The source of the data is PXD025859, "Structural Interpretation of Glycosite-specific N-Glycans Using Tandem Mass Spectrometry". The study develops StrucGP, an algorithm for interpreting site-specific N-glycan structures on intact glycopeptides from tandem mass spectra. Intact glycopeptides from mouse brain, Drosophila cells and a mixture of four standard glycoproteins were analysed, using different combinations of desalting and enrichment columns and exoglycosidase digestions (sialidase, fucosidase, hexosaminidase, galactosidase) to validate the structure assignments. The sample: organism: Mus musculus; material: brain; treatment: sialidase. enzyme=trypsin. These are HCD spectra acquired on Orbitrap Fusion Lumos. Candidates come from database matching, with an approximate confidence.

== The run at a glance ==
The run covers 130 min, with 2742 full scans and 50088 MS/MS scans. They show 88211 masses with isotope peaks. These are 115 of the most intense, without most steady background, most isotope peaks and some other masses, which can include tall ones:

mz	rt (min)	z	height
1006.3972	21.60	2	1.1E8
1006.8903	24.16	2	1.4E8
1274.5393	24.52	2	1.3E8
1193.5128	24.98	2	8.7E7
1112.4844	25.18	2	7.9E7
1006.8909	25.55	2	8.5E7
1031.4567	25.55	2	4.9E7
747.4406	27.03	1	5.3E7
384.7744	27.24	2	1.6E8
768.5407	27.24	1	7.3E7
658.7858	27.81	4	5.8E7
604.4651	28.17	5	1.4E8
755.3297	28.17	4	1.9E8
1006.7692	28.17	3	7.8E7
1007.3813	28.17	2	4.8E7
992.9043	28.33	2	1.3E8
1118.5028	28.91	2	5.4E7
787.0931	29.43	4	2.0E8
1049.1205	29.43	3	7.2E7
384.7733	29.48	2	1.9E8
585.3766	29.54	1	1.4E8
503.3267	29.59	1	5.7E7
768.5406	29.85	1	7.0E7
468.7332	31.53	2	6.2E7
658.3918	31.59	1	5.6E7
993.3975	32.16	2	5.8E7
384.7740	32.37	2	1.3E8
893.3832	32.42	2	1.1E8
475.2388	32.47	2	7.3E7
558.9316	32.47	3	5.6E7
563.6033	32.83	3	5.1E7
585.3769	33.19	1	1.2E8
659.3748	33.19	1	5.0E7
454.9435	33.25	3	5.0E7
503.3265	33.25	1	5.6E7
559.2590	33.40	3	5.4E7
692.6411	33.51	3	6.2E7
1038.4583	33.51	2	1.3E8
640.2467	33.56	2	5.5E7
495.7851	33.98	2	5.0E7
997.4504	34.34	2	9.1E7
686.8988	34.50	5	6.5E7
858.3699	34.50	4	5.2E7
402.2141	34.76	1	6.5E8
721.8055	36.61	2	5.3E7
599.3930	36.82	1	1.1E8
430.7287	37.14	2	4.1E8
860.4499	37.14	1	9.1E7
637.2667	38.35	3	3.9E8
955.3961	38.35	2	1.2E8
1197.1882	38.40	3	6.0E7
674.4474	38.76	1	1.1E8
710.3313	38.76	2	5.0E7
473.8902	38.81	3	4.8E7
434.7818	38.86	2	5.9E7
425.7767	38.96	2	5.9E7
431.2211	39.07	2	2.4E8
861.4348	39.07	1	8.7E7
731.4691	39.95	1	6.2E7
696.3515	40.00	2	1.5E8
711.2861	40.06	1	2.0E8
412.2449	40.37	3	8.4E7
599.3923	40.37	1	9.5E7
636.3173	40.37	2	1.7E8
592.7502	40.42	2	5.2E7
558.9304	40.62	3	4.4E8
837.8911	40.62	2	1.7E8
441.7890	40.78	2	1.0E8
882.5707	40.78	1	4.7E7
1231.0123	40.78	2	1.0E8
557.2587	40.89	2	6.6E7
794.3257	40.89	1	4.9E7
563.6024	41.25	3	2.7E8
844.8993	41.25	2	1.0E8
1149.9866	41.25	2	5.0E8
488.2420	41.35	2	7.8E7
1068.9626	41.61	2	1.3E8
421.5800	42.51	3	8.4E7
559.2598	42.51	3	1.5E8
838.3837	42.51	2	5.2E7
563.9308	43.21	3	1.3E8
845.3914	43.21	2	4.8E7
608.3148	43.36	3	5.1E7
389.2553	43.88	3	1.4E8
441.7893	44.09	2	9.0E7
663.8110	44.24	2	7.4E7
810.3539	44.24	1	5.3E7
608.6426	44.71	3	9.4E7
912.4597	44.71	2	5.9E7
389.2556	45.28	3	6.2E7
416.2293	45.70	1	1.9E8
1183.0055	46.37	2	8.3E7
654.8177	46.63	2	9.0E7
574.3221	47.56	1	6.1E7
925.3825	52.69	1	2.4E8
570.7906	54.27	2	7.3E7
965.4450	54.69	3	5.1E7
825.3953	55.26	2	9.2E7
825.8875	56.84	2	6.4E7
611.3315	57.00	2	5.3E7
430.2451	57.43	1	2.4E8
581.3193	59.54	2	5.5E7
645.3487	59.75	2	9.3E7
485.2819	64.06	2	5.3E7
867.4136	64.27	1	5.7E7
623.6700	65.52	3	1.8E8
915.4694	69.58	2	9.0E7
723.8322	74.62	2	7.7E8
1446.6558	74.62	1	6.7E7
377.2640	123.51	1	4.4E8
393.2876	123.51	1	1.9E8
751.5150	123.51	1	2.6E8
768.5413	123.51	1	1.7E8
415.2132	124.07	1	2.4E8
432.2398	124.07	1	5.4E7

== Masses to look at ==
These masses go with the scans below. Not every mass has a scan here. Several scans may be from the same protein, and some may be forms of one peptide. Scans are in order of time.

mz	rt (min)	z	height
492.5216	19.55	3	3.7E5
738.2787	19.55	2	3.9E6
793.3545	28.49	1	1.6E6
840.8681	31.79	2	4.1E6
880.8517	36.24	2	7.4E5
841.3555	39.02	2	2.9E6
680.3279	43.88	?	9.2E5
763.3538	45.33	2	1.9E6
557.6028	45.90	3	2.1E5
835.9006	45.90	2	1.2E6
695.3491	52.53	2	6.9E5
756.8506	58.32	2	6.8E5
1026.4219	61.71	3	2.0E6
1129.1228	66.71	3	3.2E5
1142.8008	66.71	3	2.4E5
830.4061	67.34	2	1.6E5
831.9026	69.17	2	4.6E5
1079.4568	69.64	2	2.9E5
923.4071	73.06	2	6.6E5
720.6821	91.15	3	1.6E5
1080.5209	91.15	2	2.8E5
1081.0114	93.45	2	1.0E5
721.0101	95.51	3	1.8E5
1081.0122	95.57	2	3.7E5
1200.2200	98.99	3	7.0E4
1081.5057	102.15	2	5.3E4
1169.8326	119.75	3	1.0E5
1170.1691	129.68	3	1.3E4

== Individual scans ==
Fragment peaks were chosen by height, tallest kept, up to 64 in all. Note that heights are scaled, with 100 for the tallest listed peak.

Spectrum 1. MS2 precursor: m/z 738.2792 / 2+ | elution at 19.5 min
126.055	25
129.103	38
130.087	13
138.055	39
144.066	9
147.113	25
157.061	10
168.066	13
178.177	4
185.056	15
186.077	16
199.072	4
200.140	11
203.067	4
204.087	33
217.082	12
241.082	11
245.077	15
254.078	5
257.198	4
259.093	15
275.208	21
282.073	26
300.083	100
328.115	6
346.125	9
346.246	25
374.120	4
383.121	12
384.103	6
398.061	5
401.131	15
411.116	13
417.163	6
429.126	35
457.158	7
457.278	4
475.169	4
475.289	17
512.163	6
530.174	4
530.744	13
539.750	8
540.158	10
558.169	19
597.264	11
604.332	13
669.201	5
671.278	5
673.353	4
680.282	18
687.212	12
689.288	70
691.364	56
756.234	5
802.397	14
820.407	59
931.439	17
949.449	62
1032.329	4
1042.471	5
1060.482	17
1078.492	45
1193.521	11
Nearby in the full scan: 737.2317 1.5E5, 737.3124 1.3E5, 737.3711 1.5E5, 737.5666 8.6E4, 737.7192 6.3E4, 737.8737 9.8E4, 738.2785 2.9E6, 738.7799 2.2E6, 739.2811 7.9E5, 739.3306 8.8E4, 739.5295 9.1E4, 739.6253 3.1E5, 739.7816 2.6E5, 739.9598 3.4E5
Hits:
1) S[Phospho]DDEEESEEAKK | firm
Assignments:
300.083,b3-H3PO4
689.288,p-H3PO4(2+)
949.449,y8
820.407,y7
691.364,y6
1078.492,y9
129.103,y1-H2O
429.126,b4-H3PO4
147.113,y1
346.246,y3
275.208,y2
558.169,b5-H3PO4
475.289,y4
1060.482,y9-H2O
931.439,y8-H2O
185.056,b2-H3PO4
259.093,int(EE)
245.077,int(DE)
802.397,y7-H2O
604.332,y5
130.087,y1-NH3
530.744,y9-H2O(2+)
217.082,int(ES)
687.212,b6-H3PO4
597.264,y10(2+)
241.082,int(EE-H2O)
200.140,int(AK)
1193.521,y10
346.125,int(EES)
539.750,y9(2+)
328.115,int(EES-H2O)
417.163,int(SEEA)
398.061,b3
199.072,int(ES-H2O)
257.198,y2-H2O
374.120,int(DEE)
457.278,y4-H2O
475.169,int(EEES)
673.353,y6-H2O
1032.329,b9-H3PO4

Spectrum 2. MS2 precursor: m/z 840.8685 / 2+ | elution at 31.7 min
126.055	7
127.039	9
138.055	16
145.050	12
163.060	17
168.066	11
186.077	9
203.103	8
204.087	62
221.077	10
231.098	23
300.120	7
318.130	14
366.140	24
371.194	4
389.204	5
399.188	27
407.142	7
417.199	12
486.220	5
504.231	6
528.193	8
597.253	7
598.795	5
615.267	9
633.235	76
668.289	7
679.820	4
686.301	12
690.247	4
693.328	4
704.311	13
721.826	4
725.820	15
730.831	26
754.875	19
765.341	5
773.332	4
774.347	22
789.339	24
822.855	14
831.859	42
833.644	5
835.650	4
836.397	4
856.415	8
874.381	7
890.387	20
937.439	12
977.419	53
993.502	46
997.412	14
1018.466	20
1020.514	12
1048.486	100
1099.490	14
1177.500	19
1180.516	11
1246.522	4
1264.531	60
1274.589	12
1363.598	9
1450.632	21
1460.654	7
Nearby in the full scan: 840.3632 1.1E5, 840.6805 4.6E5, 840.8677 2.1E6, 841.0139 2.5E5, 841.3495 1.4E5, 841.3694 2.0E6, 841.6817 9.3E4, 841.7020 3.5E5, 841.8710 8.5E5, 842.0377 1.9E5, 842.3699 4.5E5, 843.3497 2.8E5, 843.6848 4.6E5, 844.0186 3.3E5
Hits:
1) TESVSEASTRPEGESD | firm
Assignments:
1048.486,b10
633.235,y6
1264.531,y12
977.419,y9
831.859,p-H2O(2+)
399.188,b4-H2O
730.831,b14(2+)
789.339,y7
231.098,b2
774.347,b15(2+)
1450.632,y14
890.387,y8
1177.500,y11
725.820,y14(2+)
318.130,b3
704.311,b7
417.199,b4
686.301,b7-H2O
1274.589,b12
221.077,y2
615.267,b6-H2O
1363.598,y13
203.103,a2
407.142,y4
300.120,b3-H2O
1460.654,b14
874.381,b9-H2O
504.231,b5
389.204,a4
486.220,b5-H2O
765.341,b15-H2O(2+)
1246.522,y12-H2O
773.332,b8-H2O
721.826,b14-H2O(2+)

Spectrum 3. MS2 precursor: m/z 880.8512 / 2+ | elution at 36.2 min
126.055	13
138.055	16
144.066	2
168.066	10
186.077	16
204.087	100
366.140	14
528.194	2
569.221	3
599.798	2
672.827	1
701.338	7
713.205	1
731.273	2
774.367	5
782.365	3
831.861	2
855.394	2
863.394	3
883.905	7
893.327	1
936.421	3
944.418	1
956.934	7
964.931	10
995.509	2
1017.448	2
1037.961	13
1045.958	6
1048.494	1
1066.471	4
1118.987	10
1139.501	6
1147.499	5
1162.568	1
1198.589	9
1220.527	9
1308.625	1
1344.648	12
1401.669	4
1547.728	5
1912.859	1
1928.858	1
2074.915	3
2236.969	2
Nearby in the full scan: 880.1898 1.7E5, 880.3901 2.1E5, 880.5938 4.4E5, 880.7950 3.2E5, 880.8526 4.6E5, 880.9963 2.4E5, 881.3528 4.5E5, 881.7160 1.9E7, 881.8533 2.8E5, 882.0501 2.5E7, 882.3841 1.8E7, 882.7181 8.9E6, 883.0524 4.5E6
Hits:
1) TESVSEASTRPEGES[Phospho]D | tentative
Assignments:
831.861,p-H3PO4(2+)
1048.494,b10
713.205,y6

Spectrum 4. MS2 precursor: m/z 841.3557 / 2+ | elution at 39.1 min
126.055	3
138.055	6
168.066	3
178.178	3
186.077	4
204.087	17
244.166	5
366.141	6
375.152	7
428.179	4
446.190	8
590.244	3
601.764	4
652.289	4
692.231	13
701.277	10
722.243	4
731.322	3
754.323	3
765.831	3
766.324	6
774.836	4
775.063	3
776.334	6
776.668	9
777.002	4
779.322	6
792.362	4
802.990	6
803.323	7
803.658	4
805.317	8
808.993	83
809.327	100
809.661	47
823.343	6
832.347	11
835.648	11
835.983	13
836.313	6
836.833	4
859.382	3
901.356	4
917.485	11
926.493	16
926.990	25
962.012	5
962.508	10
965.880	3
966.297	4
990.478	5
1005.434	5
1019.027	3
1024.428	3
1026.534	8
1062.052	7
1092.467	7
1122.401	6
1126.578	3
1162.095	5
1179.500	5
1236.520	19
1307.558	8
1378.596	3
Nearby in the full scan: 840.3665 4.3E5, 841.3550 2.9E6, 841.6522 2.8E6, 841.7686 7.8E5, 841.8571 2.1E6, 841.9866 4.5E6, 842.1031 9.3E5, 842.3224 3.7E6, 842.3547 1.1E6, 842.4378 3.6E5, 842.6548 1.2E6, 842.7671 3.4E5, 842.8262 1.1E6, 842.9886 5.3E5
Hits:
1) SSEAAGSSSLISHC[Carbamidomethyl]SSD | firm
Assignments:
1236.520,y12
692.231,y6
832.347,p-H2O(2+)
805.317,y7
446.190,b5
1307.558,y13
375.152,b4
1092.467,y10
1179.500,y11
1005.434,y9
990.478,b11
428.179,b5-H2O
774.836,b16(2+)
765.831,b16-H2O(2+)
731.322,b15(2+)
754.323,y15(2+)
1378.596,y14
859.382,b10-H2O
590.244,b7

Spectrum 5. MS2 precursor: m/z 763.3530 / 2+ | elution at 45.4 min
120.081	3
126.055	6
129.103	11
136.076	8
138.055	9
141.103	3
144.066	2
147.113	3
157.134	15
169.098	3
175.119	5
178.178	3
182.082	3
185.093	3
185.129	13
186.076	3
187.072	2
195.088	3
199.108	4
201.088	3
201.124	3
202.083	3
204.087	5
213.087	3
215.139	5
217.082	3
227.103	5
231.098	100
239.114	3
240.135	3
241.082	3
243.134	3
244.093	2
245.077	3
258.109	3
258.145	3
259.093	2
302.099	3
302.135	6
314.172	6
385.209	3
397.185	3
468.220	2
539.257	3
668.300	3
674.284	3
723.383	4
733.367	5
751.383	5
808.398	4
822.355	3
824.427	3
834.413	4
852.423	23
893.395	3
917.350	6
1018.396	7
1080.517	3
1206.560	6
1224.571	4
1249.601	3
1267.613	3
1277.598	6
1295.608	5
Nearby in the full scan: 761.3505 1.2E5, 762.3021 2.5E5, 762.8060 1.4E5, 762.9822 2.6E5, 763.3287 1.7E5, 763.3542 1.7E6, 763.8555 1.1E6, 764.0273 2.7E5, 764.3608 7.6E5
Hits:
1) ALEAAASHTPMGSAPD | firm
Assignments:
231.098,y2
852.423,b9
157.134,a2
185.129,b2
302.135,y3
1206.560,b13-H2O
1277.598,b14-H2O
314.172,b3
1295.608,b14
733.367,b8-H2O
215.139,int(LE-CO)
834.413,b9-H2O
199.108,int(TP)
1224.571,b13
243.134,int(LE)
169.098,int(AP)
201.088,int(EA)
674.284,y7
213.087,y2-H2O
824.427,a9
397.185,int(ASHT)
141.103,int(AP-CO)
239.114,int(HT)
1080.517,b11
1267.613,a14
385.209,b4

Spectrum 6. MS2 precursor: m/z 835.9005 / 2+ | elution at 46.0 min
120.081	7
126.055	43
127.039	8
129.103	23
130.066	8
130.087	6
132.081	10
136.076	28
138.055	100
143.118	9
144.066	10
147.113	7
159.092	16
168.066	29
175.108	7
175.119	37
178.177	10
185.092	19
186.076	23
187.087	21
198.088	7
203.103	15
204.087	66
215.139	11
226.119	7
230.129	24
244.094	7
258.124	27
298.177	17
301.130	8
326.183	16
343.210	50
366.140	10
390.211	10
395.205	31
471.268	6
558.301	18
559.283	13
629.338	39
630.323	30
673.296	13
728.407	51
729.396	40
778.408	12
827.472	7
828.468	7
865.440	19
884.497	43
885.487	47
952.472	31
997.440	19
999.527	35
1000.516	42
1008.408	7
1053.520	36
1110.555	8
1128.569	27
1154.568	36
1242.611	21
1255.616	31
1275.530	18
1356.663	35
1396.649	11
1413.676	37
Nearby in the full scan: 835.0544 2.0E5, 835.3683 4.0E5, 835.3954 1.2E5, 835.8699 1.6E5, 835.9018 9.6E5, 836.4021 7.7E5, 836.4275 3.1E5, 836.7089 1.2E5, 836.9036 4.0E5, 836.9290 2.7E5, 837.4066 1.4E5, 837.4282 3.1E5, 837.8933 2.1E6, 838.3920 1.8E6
Hits:
1) AWGNNQ[Deamidated]DGVVASQPAR | good
Assignments:
728.407,y7
343.210,y3
884.497,y9
629.338,y6
175.119,y1
1413.676,y14
1356.663,y13
999.527,y10
258.124,b2
1128.569,y11
230.129,a2
1242.611,y12
558.301,y5
159.092,Imm-W
326.183,y3-NH3
1396.649,y14-NH3
1110.555,y11-H2O
828.468,y8 isotope
827.472,y8
471.268,y4

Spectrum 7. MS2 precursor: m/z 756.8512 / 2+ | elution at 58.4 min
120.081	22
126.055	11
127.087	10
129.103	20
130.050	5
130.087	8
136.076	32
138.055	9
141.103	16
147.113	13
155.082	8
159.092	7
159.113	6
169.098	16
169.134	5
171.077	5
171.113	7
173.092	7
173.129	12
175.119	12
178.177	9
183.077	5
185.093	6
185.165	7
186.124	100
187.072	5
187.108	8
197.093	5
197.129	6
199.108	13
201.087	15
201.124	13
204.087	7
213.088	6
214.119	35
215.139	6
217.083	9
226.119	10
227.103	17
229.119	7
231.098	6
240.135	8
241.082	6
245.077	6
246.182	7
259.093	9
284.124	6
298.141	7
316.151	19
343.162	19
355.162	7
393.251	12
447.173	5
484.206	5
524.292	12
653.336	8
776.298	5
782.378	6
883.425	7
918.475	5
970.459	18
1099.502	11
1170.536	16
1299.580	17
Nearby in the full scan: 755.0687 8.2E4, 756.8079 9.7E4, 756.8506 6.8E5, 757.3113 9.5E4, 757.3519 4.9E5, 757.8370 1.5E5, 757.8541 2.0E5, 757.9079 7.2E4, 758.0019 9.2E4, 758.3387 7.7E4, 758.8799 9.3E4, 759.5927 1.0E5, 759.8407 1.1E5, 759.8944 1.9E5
Hits:
1) NVEAQ[Deamidated]STEEMFVK | firm
Assignments:
186.124,a2
214.119,b2
120.081,Imm-F
129.103,y1-H2O
343.162,b3
970.459,y8
1299.580,y11
1170.536,y10
201.087,int(EA)
147.113,y1
201.124,int(VE-CO)
393.251,y3
524.292,y4
1099.502,y9
259.093,int(EE)
217.083,int(Q[Deamidated]S)
130.087,y1-NH3
653.336,y5
229.119,int(VE)
173.092,int(EA-CO)
246.182,y2
883.425,y7
241.082,int(EE-H2O)
231.098,int(TE)
782.378,y6
213.088,int(TE-H2O)
183.077,int(EA-H2O)
447.173,int(Q[Deamidated]STE)
197.093,b2-NH3

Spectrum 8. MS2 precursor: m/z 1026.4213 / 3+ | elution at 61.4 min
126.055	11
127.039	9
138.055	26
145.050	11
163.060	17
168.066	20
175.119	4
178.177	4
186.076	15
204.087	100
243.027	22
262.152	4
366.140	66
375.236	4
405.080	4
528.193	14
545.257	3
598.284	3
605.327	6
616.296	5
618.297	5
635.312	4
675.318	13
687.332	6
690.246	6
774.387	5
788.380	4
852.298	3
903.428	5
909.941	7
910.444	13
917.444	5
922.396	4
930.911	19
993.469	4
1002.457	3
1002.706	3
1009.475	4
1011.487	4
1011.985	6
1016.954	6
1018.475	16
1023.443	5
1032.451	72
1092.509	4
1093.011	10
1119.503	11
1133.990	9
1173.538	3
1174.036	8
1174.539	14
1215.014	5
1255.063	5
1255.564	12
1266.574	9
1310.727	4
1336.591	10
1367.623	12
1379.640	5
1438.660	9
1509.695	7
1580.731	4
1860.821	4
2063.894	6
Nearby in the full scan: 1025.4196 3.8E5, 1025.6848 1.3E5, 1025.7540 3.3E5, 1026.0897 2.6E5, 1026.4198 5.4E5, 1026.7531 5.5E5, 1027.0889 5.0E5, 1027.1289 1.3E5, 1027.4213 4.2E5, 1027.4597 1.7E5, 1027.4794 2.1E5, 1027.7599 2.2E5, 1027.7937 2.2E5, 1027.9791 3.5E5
Hits:
1) DAM[Oxidation]VGN[Glycan:HexNAc2Hex5]YTC[Carbamidomethyl]EVTELSR | good
Assignments:
204.087,HexNAc oxonium
1032.451,Y1(2+)
366.140,HexHexNAc oxonium
138.055,HexNAc fragment oxonium
168.066,HexNAc-2H2O oxonium
930.911,Y0(2+)
186.076,HexNAc-H2O oxonium
528.193,Hex2HexNAc oxonium
1133.990,Y2(2+)
1509.695,y13-H2O
2063.894,Y1
605.327,y5
1215.014,Y3(2+)
262.152,y2
375.236,y3
1860.821,Y0
175.119,y1
993.469,y8

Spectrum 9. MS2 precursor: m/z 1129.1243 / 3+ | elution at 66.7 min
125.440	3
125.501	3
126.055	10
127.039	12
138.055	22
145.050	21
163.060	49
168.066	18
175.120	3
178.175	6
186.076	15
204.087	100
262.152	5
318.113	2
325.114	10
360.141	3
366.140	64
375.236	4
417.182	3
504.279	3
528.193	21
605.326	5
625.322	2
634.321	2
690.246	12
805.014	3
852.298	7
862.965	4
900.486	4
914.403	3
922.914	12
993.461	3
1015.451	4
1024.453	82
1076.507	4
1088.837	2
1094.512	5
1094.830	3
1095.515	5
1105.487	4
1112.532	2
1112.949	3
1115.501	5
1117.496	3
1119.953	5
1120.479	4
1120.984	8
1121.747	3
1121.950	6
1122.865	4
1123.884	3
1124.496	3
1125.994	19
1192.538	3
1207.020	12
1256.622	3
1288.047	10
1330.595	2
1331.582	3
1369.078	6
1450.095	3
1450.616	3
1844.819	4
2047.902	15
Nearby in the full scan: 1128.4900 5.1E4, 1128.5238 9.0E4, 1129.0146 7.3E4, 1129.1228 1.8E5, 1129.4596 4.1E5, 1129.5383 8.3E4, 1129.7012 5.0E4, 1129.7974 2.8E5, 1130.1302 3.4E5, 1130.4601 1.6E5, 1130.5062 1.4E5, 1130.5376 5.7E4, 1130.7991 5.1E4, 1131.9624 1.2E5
Hits:
1) DAMVGN[Glycan:HexNAc2Hex7]YTC[Carbamidomethyl]EVTELSR | good
Assignments:
204.087,HexNAc oxonium
1024.453,Y1(2+)
366.140,HexHexNAc oxonium
138.055,HexNAc fragment oxonium
528.193,Hex2HexNAc oxonium
1125.994,Y2(2+)
168.066,HexNAc-2H2O oxonium
2047.902,Y1
186.076,HexNAc-H2O oxonium
922.914,Y0(2+)
1207.020,Y3(2+)
1288.047,Y4(2+)
1369.078,Y5(2+)
1095.515,y9 isotope
1094.512,y9
605.326,y5
262.152,y2
1076.507,y9-H2O
375.236,y3
1844.819,Y0
175.120,y1
417.182,b4
805.014,Y3(3+)
504.279,y4
993.461,y8
318.113,b3

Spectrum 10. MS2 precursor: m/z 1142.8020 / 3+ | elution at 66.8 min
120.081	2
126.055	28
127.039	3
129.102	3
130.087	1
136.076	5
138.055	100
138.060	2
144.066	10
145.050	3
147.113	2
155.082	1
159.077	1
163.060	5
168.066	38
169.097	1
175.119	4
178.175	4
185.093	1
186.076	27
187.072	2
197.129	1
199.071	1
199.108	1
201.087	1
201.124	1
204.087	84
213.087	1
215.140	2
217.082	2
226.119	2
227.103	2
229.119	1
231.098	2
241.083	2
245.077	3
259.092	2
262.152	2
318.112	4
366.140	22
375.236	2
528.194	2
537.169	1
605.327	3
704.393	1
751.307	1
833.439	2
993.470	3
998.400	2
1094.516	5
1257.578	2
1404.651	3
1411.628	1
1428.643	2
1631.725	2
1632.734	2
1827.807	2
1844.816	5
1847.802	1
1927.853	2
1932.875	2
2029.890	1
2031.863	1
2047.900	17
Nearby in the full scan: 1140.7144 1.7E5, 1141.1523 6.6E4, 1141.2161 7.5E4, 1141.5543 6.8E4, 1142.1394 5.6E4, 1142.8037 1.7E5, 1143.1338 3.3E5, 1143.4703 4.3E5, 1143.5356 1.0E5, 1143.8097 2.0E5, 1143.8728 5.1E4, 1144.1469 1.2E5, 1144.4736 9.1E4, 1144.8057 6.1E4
Hits:
1) DAMVGN[Glycan:HexNAc3Hex6]YTC[Carbamidomethyl]EVTELSR | good
Assignments:
138.055,HexNAc fragment oxonium
204.087,HexNAc oxonium
168.066,HexNAc-2H2O oxonium
186.076,HexNAc-H2O oxonium
366.140,HexHexNAc oxonium
2047.900,Y1
144.066,HexNAc fragment oxonium
1844.816,Y0
1094.516,y9
136.076,Imm-Y
175.119,y1
318.112,b3
993.470,y8
605.327,y5
1428.643,y12
1257.578,y10
231.098,int(TE)
375.236,y3
528.194,Hex2HexNAc oxonium
833.439,y7
262.152,y2
187.072,b2
704.393,y6
1411.628,y12-NH3
201.124,int(VT)
229.119,int(EV)
213.087,int(TE-H2O)
751.307,b7
159.077,a2

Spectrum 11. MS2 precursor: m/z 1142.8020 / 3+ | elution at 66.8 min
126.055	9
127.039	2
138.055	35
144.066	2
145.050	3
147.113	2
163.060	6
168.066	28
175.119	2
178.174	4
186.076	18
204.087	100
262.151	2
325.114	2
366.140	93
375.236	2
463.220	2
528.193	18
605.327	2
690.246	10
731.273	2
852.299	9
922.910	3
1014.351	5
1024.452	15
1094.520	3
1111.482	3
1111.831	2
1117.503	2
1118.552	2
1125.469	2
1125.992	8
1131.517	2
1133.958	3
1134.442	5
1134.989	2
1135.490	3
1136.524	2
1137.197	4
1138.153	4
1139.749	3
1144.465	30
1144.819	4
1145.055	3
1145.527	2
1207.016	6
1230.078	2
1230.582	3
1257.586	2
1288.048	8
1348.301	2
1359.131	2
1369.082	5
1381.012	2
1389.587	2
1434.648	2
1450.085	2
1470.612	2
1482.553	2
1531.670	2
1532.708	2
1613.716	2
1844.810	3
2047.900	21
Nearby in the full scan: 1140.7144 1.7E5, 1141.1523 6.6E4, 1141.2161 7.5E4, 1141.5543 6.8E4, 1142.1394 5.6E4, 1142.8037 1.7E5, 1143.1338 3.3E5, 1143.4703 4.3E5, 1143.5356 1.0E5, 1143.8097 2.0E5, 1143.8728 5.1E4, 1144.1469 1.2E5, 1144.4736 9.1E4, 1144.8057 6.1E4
Hits:
1) DAMVGN[Glycan:HexNAc3Hex6]YTC[Carbamidomethyl]EVTELSR | good
Assignments:
204.087,HexNAc oxonium
366.140,HexHexNAc oxonium
138.055,HexNAc fragment oxonium
168.066,HexNAc-2H2O oxonium
2047.900,Y1
186.076,HexNAc-H2O oxonium
528.193,Hex2HexNAc oxonium
1024.452,Y1(2+)
1125.992,Y2(2+)
1288.048,Y4(2+)
1207.016,Y3(2+)
1369.082,Y5(2+)
922.910,Y0(2+)
1094.520,y9
1844.810,Y0
144.066,HexNAc fragment oxonium
1257.586,y10
262.151,y2
375.236,y3
175.119,y1
605.327,y5

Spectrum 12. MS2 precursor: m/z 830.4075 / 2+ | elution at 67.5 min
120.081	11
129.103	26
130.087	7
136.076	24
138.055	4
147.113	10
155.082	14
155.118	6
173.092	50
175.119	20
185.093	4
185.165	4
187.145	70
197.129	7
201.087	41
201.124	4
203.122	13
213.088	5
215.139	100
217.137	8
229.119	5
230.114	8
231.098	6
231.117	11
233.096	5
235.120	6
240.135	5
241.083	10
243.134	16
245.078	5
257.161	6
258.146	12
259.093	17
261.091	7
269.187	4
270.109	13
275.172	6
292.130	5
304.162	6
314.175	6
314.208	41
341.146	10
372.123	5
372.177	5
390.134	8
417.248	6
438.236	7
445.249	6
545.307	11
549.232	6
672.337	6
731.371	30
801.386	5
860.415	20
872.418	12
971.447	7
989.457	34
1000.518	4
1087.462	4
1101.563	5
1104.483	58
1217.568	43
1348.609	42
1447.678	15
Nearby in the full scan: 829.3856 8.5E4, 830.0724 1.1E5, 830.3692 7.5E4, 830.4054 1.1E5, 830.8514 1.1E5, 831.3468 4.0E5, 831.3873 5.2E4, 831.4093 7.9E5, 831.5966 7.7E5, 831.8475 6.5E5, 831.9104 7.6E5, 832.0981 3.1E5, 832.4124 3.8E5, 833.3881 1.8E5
Hits: none found

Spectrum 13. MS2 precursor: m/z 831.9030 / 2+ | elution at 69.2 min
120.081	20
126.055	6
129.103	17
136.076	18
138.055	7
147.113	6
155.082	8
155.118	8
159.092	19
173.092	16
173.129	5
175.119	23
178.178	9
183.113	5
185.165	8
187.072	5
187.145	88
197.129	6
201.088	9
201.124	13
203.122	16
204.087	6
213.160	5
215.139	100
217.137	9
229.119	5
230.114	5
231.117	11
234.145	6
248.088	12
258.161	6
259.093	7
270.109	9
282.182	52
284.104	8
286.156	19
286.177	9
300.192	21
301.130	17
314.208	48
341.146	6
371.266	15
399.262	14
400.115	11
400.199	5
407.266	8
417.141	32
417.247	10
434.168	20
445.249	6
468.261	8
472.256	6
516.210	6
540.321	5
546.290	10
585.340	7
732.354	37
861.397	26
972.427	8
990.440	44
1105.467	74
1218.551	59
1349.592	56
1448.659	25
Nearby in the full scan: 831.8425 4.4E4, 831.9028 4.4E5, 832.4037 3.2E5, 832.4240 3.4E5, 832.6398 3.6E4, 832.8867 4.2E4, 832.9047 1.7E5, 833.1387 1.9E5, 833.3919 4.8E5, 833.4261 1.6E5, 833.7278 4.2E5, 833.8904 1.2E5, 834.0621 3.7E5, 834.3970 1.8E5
Hits:
1) TLVMLDEQ[Deamidated]GEQ[Deamidated]LER | firm
Assignments:
215.139,b2
187.145,a2
1105.467,y9
1218.551,y10
1349.592,y11
314.208,b3
990.440,y8
732.354,y6
861.397,y7
1448.659,y12
175.119,y1
203.122,int(VM-CO)
201.124,int(LD-CO)
231.117,int(VM)
546.290,y4
417.247,y3
972.427,y8-H2O
185.165,int(LV-CO)
259.093,int(EQ[Deamidated])
197.129,b2-H2O
445.249,b4
213.160,int(LV)
187.072,int(Q[Deamidated]G)
229.119,int(LD)
540.321,b5-H2O

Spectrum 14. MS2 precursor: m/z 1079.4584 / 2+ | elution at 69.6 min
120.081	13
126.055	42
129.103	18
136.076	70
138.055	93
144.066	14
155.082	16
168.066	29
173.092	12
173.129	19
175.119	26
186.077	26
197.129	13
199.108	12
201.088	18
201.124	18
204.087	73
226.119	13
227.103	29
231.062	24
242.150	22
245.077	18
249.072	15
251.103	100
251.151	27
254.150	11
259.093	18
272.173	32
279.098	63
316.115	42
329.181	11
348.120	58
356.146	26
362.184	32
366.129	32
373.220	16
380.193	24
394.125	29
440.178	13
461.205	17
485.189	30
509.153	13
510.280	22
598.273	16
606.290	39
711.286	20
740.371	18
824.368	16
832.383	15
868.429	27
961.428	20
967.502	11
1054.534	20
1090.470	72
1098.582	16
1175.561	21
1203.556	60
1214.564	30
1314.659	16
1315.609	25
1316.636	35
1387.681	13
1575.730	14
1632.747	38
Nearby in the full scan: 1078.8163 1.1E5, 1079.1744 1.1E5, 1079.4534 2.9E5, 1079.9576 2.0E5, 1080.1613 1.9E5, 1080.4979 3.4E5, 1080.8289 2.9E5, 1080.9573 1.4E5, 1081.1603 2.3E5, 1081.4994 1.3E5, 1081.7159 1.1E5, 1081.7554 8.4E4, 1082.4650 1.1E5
Hits:
1) HLEPEPEEEIIAEDYDDD | firm
Assignments:
1090.470,b9
136.076,Imm-Y
1203.556,b10
316.115,int(AED)
606.290,b5
1316.636,b11
362.184,b3-H2O
485.189,int(EPEE)
394.125,int(DYD)
251.151,b2
356.146,int(EPE)
231.062,y2-H2O
380.193,b3
1175.561,a10
961.428,b8
711.286,int(PEPEEE)
598.273,int(PEEEI)
832.383,b7
249.072,y2
509.153,y4-H2O
1387.681,b12

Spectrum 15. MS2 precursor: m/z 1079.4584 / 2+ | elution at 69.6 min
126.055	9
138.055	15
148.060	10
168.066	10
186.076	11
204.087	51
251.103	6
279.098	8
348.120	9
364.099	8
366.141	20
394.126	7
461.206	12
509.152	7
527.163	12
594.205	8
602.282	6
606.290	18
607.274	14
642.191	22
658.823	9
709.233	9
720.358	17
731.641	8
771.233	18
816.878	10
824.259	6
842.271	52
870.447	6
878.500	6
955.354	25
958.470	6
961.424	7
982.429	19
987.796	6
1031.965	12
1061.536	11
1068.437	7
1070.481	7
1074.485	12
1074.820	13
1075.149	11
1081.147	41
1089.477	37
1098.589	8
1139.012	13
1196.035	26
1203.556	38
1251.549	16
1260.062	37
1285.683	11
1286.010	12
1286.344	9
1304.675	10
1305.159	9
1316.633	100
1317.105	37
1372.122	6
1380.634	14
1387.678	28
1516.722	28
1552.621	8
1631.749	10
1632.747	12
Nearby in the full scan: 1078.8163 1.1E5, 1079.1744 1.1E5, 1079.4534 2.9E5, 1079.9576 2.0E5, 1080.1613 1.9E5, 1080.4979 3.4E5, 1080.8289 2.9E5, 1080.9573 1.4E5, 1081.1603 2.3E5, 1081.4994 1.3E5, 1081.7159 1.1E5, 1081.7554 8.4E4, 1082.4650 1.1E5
The same precursor as scan 14 and at about the same time. The peaks in common include that scan's b5, b8, b10, b11 and b12.
Hits:
1) HLEPEPEEEIIAEDYDDD | firm
Assignments:
1316.633,b11
842.271,y7
1203.556,b10
1516.722,b13
1387.678,b12
955.354,y8
642.191,y5
606.290,b5
771.233,y6
1632.747,b14 isotope
527.163,y4
1631.749,b14
658.823,b11(2+)
1552.621,y13
364.099,y3
394.126,int(DYD)
509.152,y4-H2O
961.424,b8
1068.437,y9
824.259,y7-H2O
602.282,b10(2+)

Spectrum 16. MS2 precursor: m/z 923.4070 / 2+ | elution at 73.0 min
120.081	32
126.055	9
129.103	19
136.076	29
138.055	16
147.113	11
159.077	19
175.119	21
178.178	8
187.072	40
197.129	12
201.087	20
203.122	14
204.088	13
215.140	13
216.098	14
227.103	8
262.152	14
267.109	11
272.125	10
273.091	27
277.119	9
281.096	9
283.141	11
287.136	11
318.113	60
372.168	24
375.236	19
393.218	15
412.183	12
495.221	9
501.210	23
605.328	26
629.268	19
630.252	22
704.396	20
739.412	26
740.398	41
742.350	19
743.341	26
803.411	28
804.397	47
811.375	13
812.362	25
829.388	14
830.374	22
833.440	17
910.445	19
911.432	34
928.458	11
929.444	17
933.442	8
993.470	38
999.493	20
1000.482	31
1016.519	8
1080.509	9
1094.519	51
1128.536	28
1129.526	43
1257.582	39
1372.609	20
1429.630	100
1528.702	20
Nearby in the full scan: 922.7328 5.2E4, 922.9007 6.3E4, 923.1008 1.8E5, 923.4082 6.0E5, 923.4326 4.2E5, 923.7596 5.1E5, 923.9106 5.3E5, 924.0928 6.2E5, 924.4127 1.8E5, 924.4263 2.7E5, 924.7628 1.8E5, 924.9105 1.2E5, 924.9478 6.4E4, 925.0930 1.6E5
Hits:
1) DAMVGN[Deamidated]YTC[Carbamidomethyl]EVTELSR | firm
Assignments:
1429.630,y12
318.113,b3
1094.519,y9
187.072,b2
1257.582,y10
993.470,y8
136.076,Imm-Y
605.328,y5
830.374,y14(2+)
175.119,y1
1528.702,y13
1372.609,y11
704.396,y6
375.236,y3
159.077,a2
833.440,y7
262.152,y2
272.125,int(VGN[Deamidated])

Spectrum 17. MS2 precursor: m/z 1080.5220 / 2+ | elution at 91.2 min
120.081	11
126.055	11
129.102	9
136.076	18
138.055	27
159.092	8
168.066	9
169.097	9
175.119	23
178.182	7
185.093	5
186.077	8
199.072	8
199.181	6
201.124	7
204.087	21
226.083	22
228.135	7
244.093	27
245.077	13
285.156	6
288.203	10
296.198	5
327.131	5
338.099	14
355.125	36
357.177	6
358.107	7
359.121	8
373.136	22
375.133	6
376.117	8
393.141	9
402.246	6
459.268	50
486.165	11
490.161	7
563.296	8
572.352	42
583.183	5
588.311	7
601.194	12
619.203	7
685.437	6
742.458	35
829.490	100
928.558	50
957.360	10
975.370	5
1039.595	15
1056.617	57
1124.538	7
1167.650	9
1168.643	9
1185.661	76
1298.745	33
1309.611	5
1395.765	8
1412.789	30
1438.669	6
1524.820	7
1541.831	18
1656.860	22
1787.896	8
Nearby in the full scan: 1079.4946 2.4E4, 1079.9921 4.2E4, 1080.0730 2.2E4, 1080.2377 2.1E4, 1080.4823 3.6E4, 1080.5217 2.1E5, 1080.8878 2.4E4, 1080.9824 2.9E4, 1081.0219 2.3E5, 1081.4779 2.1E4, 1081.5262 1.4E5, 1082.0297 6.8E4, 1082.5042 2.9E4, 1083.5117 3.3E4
Hits:
1) ENEMDENLEQVSGIIGNLR | firm
Assignments:
829.490,y8
1185.661,y11
1056.617,y10
459.268,y4
928.558,y9
572.352,y5
355.125,b3-H2O
742.458,y7
1298.745,y12
1412.789,y13
244.093,b2
175.119,y1
373.136,b3
1656.860,y15
226.083,b2-H2O
1541.831,y14
1039.595,y10-NH3
245.077,int(DE)
601.194,b5-H2O
486.165,b4-H2O
957.360,b8-H2O
288.203,y2
1168.643,y11-NH3
1167.650,y11-H2O
376.117,int(EMD)
1395.765,y13-NH3
1787.896,y16
359.121,int(DEN)
490.161,int(NEMD)
358.107,int(EMD-H2O)
619.203,b5
228.135,int(NL)
357.177,int(ENL)
685.437,y6
375.133,int(NEM)
285.156,int(IGN)
402.246,y3
975.370,b8

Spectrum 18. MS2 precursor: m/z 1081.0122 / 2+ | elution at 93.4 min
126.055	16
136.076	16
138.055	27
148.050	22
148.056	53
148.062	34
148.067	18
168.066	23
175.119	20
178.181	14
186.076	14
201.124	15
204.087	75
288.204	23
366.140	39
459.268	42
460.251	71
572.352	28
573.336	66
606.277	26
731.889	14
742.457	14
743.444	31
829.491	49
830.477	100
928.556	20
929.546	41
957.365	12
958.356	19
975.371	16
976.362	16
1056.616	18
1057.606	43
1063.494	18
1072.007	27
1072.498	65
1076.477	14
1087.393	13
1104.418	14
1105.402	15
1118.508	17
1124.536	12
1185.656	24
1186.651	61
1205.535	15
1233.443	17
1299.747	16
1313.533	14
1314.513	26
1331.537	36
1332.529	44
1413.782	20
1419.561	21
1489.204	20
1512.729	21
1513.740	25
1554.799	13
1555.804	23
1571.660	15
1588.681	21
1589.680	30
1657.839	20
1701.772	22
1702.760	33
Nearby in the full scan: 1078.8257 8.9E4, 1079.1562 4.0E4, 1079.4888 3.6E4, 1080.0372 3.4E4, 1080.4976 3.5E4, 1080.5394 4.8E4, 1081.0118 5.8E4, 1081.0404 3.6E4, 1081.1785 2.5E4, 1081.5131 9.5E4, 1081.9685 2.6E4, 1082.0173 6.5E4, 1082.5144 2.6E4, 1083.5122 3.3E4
Relative to scan 17, the neutral mass is about 0.98 Da heavier. Shared peaks include that scan's b8, y1 and y2. Shifted by that mass: that scan's y4 to 460.251, y5 to 573.336, y7 to 743.444, y8 to 830.477, y9 to 929.546.
Hits:
1) ENEMDENLEQVSGIIGN[Deamidated]LR | good
Assignments:
830.477,y8
460.251,y4
573.336,y5
1072.498,p-NH3(2+)
1186.651,y11
1332.529,b11 isotope
1057.606,y10
929.546,y9
1331.537,b11
743.444,y7
1589.680,b14 isotope
1072.007,p-H2O(2+)
1314.513,b11-NH3
288.204,y2
1701.772,b15
1588.681,b14
1413.782,y13
175.119,y1
1657.839,y15
958.356,b8-NH3
1299.747,y12
975.371,b8
1571.660,b14-NH3
1104.418,b9
1313.533,b11-H2O
1087.393,b9-NH3
957.365,b8-H2O

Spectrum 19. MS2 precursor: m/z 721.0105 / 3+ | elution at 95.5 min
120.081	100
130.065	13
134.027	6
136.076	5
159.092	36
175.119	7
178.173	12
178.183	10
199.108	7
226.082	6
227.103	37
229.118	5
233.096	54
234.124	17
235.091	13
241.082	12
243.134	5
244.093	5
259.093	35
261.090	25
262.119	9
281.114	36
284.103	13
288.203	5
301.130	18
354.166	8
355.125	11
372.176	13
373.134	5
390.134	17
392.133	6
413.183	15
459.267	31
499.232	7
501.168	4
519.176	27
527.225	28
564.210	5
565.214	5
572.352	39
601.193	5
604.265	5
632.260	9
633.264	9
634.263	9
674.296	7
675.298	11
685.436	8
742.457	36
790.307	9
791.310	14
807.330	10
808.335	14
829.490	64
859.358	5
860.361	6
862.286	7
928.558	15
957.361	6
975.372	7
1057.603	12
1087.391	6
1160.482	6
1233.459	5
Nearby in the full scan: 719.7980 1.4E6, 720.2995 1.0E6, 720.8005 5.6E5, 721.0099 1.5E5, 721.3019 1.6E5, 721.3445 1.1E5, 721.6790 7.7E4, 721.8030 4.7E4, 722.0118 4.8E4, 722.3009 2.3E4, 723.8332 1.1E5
The same neutral mass as scan 18, at another charge, but 2 min later. A modification may sit on another residue here, which would move the fragments between the two sites. The peaks in common include that scan's b8, y1, y2 and y10.
Hits:
1) ENEMDENLEQ[Deamidated]VSGIIGNLR | firm
Assignments:
829.490,y8
572.352,y5
742.457,y7
459.267,y4
928.558,y9
372.176,int(LEQ[Deamidated])
1057.603,y10
355.125,b3-H2O
354.166,int(LEQ[Deamidated]-H2O)
685.436,y6
175.119,y1
862.286,b7
975.372,b8
957.361,b8-H2O
226.082,b2-H2O
1087.391,b9-NH3
601.193,b5-H2O
373.134,b3
288.203,y2
244.093,b2
1233.459,b10

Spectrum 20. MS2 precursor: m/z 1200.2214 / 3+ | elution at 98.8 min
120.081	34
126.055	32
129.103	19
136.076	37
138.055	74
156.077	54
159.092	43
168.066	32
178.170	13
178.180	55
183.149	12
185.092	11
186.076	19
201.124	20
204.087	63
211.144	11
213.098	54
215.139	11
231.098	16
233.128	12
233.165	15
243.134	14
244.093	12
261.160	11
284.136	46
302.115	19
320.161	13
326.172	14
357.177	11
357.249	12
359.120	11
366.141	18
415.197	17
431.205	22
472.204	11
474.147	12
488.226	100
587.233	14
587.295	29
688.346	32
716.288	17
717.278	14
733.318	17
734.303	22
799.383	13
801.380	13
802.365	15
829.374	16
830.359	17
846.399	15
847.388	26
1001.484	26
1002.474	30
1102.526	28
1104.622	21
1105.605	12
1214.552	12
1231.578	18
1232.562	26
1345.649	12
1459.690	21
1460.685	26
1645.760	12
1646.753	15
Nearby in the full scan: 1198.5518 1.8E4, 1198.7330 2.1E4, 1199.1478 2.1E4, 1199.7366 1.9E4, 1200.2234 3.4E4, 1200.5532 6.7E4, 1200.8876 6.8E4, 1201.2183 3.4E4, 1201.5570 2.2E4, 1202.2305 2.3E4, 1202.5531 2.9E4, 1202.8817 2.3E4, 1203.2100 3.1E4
Hits:
1) AEQLASGGDLNPDVEPVDVPEDEM[Oxidation]AGRSHMMQR via the M+2 peak | speculative
2) AEQLASGGDLNPDVEPVDVPEDEMAGRSHMM[Oxidation]QR via the M+2 peak | speculative
3) AEQLASGGDLNPDVEPVDVPEDEMAGRSHM[Oxidation]MQR via the M+2 peak | speculative
4) PLTQSNGVHYSPLTSDDEQGSEDEHNSTRIER | speculative
Assignments for the leading candidate:
1002.474,y8
829.374,b9

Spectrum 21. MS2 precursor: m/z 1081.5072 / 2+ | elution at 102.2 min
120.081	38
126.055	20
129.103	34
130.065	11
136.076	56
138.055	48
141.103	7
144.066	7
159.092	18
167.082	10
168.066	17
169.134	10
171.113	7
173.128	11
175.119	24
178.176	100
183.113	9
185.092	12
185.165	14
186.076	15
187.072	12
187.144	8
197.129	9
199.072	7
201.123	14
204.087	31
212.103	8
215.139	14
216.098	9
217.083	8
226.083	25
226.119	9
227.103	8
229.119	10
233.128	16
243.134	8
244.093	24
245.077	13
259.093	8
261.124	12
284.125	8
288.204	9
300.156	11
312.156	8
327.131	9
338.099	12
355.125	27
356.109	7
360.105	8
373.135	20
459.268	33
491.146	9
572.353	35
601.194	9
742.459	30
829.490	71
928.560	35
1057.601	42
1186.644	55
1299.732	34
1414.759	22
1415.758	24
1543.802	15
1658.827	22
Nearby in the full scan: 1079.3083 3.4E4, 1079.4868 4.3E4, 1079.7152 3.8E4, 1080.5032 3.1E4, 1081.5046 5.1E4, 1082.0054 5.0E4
Against scan 18, this peptide measures about 0.99 Da heavier. Shared peaks include scan 18's y1, y2, y10, y11 and y12. Shifted by that mass: that scan's y13 to 1414.759, y15 to 1658.827.
Hits:
1) ENEMDEN[Deamidated]LEQ[Deamidated]VSGIIGNLR | firm
Assignments:
829.490,y8
1186.644,y11
1057.601,y10
928.560,y9
572.353,y5
1299.732,y12
459.268,y4
742.459,y7
355.125,b3-H2O
226.083,b2-H2O
1415.758,y13 isotope
175.119,y1
244.093,b2
1414.759,y13
1658.827,y15
373.135,b3
1543.802,y14
201.123,int(N[Deamidated]L-CO)
215.139,int(LE-CO)
245.077,int(DE)
229.119,int(N[Deamidated]L)
288.204,y2
216.098,a2
491.146,int(MDEN[Deamidated])
601.194,b5-H2O
217.083,int(DE-CO)
259.093,int(EQ[Deamidated])
243.134,int(LE)
360.105,int(DEN[Deamidated])
171.113,int(GI)
356.109,b3-NH3

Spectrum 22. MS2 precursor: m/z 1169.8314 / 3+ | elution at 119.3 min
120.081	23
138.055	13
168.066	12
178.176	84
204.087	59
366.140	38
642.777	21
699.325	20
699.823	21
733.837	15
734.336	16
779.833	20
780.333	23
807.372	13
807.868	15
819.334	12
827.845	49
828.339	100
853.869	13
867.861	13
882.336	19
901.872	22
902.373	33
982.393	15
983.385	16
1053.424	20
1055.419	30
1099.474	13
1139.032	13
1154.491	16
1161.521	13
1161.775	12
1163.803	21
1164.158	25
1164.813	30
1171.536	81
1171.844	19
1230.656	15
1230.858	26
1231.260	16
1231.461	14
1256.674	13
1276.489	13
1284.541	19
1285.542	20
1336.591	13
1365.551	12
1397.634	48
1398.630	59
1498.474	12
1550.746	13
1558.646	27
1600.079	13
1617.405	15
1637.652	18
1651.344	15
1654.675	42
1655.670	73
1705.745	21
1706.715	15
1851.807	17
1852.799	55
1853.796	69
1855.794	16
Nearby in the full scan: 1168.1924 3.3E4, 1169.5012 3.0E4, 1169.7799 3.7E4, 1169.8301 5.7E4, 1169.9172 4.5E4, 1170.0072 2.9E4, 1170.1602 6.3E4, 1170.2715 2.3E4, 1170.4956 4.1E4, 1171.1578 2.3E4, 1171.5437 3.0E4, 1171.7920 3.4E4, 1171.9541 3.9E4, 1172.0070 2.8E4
Hits: unknown

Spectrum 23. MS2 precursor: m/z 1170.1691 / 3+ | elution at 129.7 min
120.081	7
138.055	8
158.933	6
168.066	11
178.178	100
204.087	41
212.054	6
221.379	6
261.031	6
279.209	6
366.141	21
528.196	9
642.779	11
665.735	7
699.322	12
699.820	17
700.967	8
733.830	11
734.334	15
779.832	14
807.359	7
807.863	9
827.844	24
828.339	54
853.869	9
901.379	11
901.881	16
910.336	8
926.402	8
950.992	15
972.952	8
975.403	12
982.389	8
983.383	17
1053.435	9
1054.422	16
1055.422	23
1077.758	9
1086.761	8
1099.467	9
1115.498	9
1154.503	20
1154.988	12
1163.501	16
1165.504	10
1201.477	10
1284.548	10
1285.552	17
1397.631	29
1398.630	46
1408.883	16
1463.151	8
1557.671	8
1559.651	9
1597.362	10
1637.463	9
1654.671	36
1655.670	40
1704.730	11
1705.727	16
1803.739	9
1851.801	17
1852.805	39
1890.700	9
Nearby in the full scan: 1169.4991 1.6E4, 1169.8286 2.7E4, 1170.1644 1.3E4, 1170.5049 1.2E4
Hits: no confident match

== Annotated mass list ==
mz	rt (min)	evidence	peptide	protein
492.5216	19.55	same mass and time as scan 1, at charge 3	S[Phospho]DDEEESEEAKK	Eef1b
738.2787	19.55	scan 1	S[Phospho]DDEEESEEAKK	Eef1b
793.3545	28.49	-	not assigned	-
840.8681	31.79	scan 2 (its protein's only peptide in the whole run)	TESVSEASTRPEGESD	Hecw2 (rests on one peptide)
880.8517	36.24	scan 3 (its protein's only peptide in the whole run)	TESVSEASTRPEGES[Phospho]D (only a guess)	Hecw2, if the peptide is right (rests on one peptide)
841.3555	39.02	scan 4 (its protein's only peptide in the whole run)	SSEAAGSSSLISHC[Carbamidomethyl]SSD	Tbc1d24 (rests on one peptide)
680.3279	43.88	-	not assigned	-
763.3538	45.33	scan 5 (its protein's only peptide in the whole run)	ALEAAASHTPMGSAPD	Gas2l1 (rests on one peptide)
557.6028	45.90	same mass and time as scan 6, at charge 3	AWGNNQ[Deamidated]DGVVASQPAR	Snap25
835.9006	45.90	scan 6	AWGNNQ[Deamidated]DGVVASQPAR	Snap25
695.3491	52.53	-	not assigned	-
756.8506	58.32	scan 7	NVEAQ[Deamidated]STEEMFVK	Cd47 (or a close relative)
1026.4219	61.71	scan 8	DAM[Oxidation]VGN[Glycan:HexNAc2Hex5]YTC[Carbamidomethyl]EVTELSR	Cd47 (or a close relative)
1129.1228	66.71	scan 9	DAMVGN[Glycan:HexNAc2Hex7]YTC[Carbamidomethyl]EVTELSR	Cd47 (or a close relative)
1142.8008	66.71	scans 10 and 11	DAMVGN[Glycan:HexNAc3Hex6]YTC[Carbamidomethyl]EVTELSR	Cd47 (or a close relative)
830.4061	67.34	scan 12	not assigned	-
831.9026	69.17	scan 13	TLVMLDEQ[Deamidated]GEQ[Deamidated]LER	Snap25
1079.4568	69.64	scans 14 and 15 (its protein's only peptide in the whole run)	HLEPEPEEEIIAEDYDDD	Pqbp1 (rests on one peptide)
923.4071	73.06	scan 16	DAMVGN[Deamidated]YTC[Carbamidomethyl]EVTELSR	Cd47 (or a close relative)
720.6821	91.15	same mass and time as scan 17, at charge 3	ENEMDENLEQVSGIIGNLR	Snap25
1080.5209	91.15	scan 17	ENEMDENLEQVSGIIGNLR	Snap25
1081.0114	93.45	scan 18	ENEMDENLEQVSGIIGN[Deamidated]LR	Snap25
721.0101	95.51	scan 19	ENEMDENLEQ[Deamidated]VSGIIGNLR	Snap25
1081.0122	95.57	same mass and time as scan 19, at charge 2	ENEMDENLEQ[Deamidated]VSGIIGNLR	Snap25
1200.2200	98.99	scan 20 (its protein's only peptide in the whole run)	AEQLASGGDLNPDVEPVDVPEDEM[Oxidation]AGRSHMMQR via the M+2 peak (only a guess)	Piezo1, if the peptide is right (rests on one peptide)
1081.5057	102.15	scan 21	ENEMDEN[Deamidated]LEQ[Deamidated]VSGIIGNLR	Snap25
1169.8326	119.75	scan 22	not assigned	-
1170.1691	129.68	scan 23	not assigned	-

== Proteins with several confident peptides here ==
- Scans 6, 13, 17, 18, 19 and 21: 3 peptides of Synaptosomal-associated protein 25 (Snap25, P60879). These scans cover residues 46-59, 104-119 and 143-161 of its 206 residues.
- Scans 7, 8, 9, 10, 11 and 16: 2 peptides of Isoform 2 of Leukocyte surface antigen CD47 (Cd47, Q61735-2). These scans cover residues 45-57 and 104-119 of its 324 residues. Each could also come from a close relative.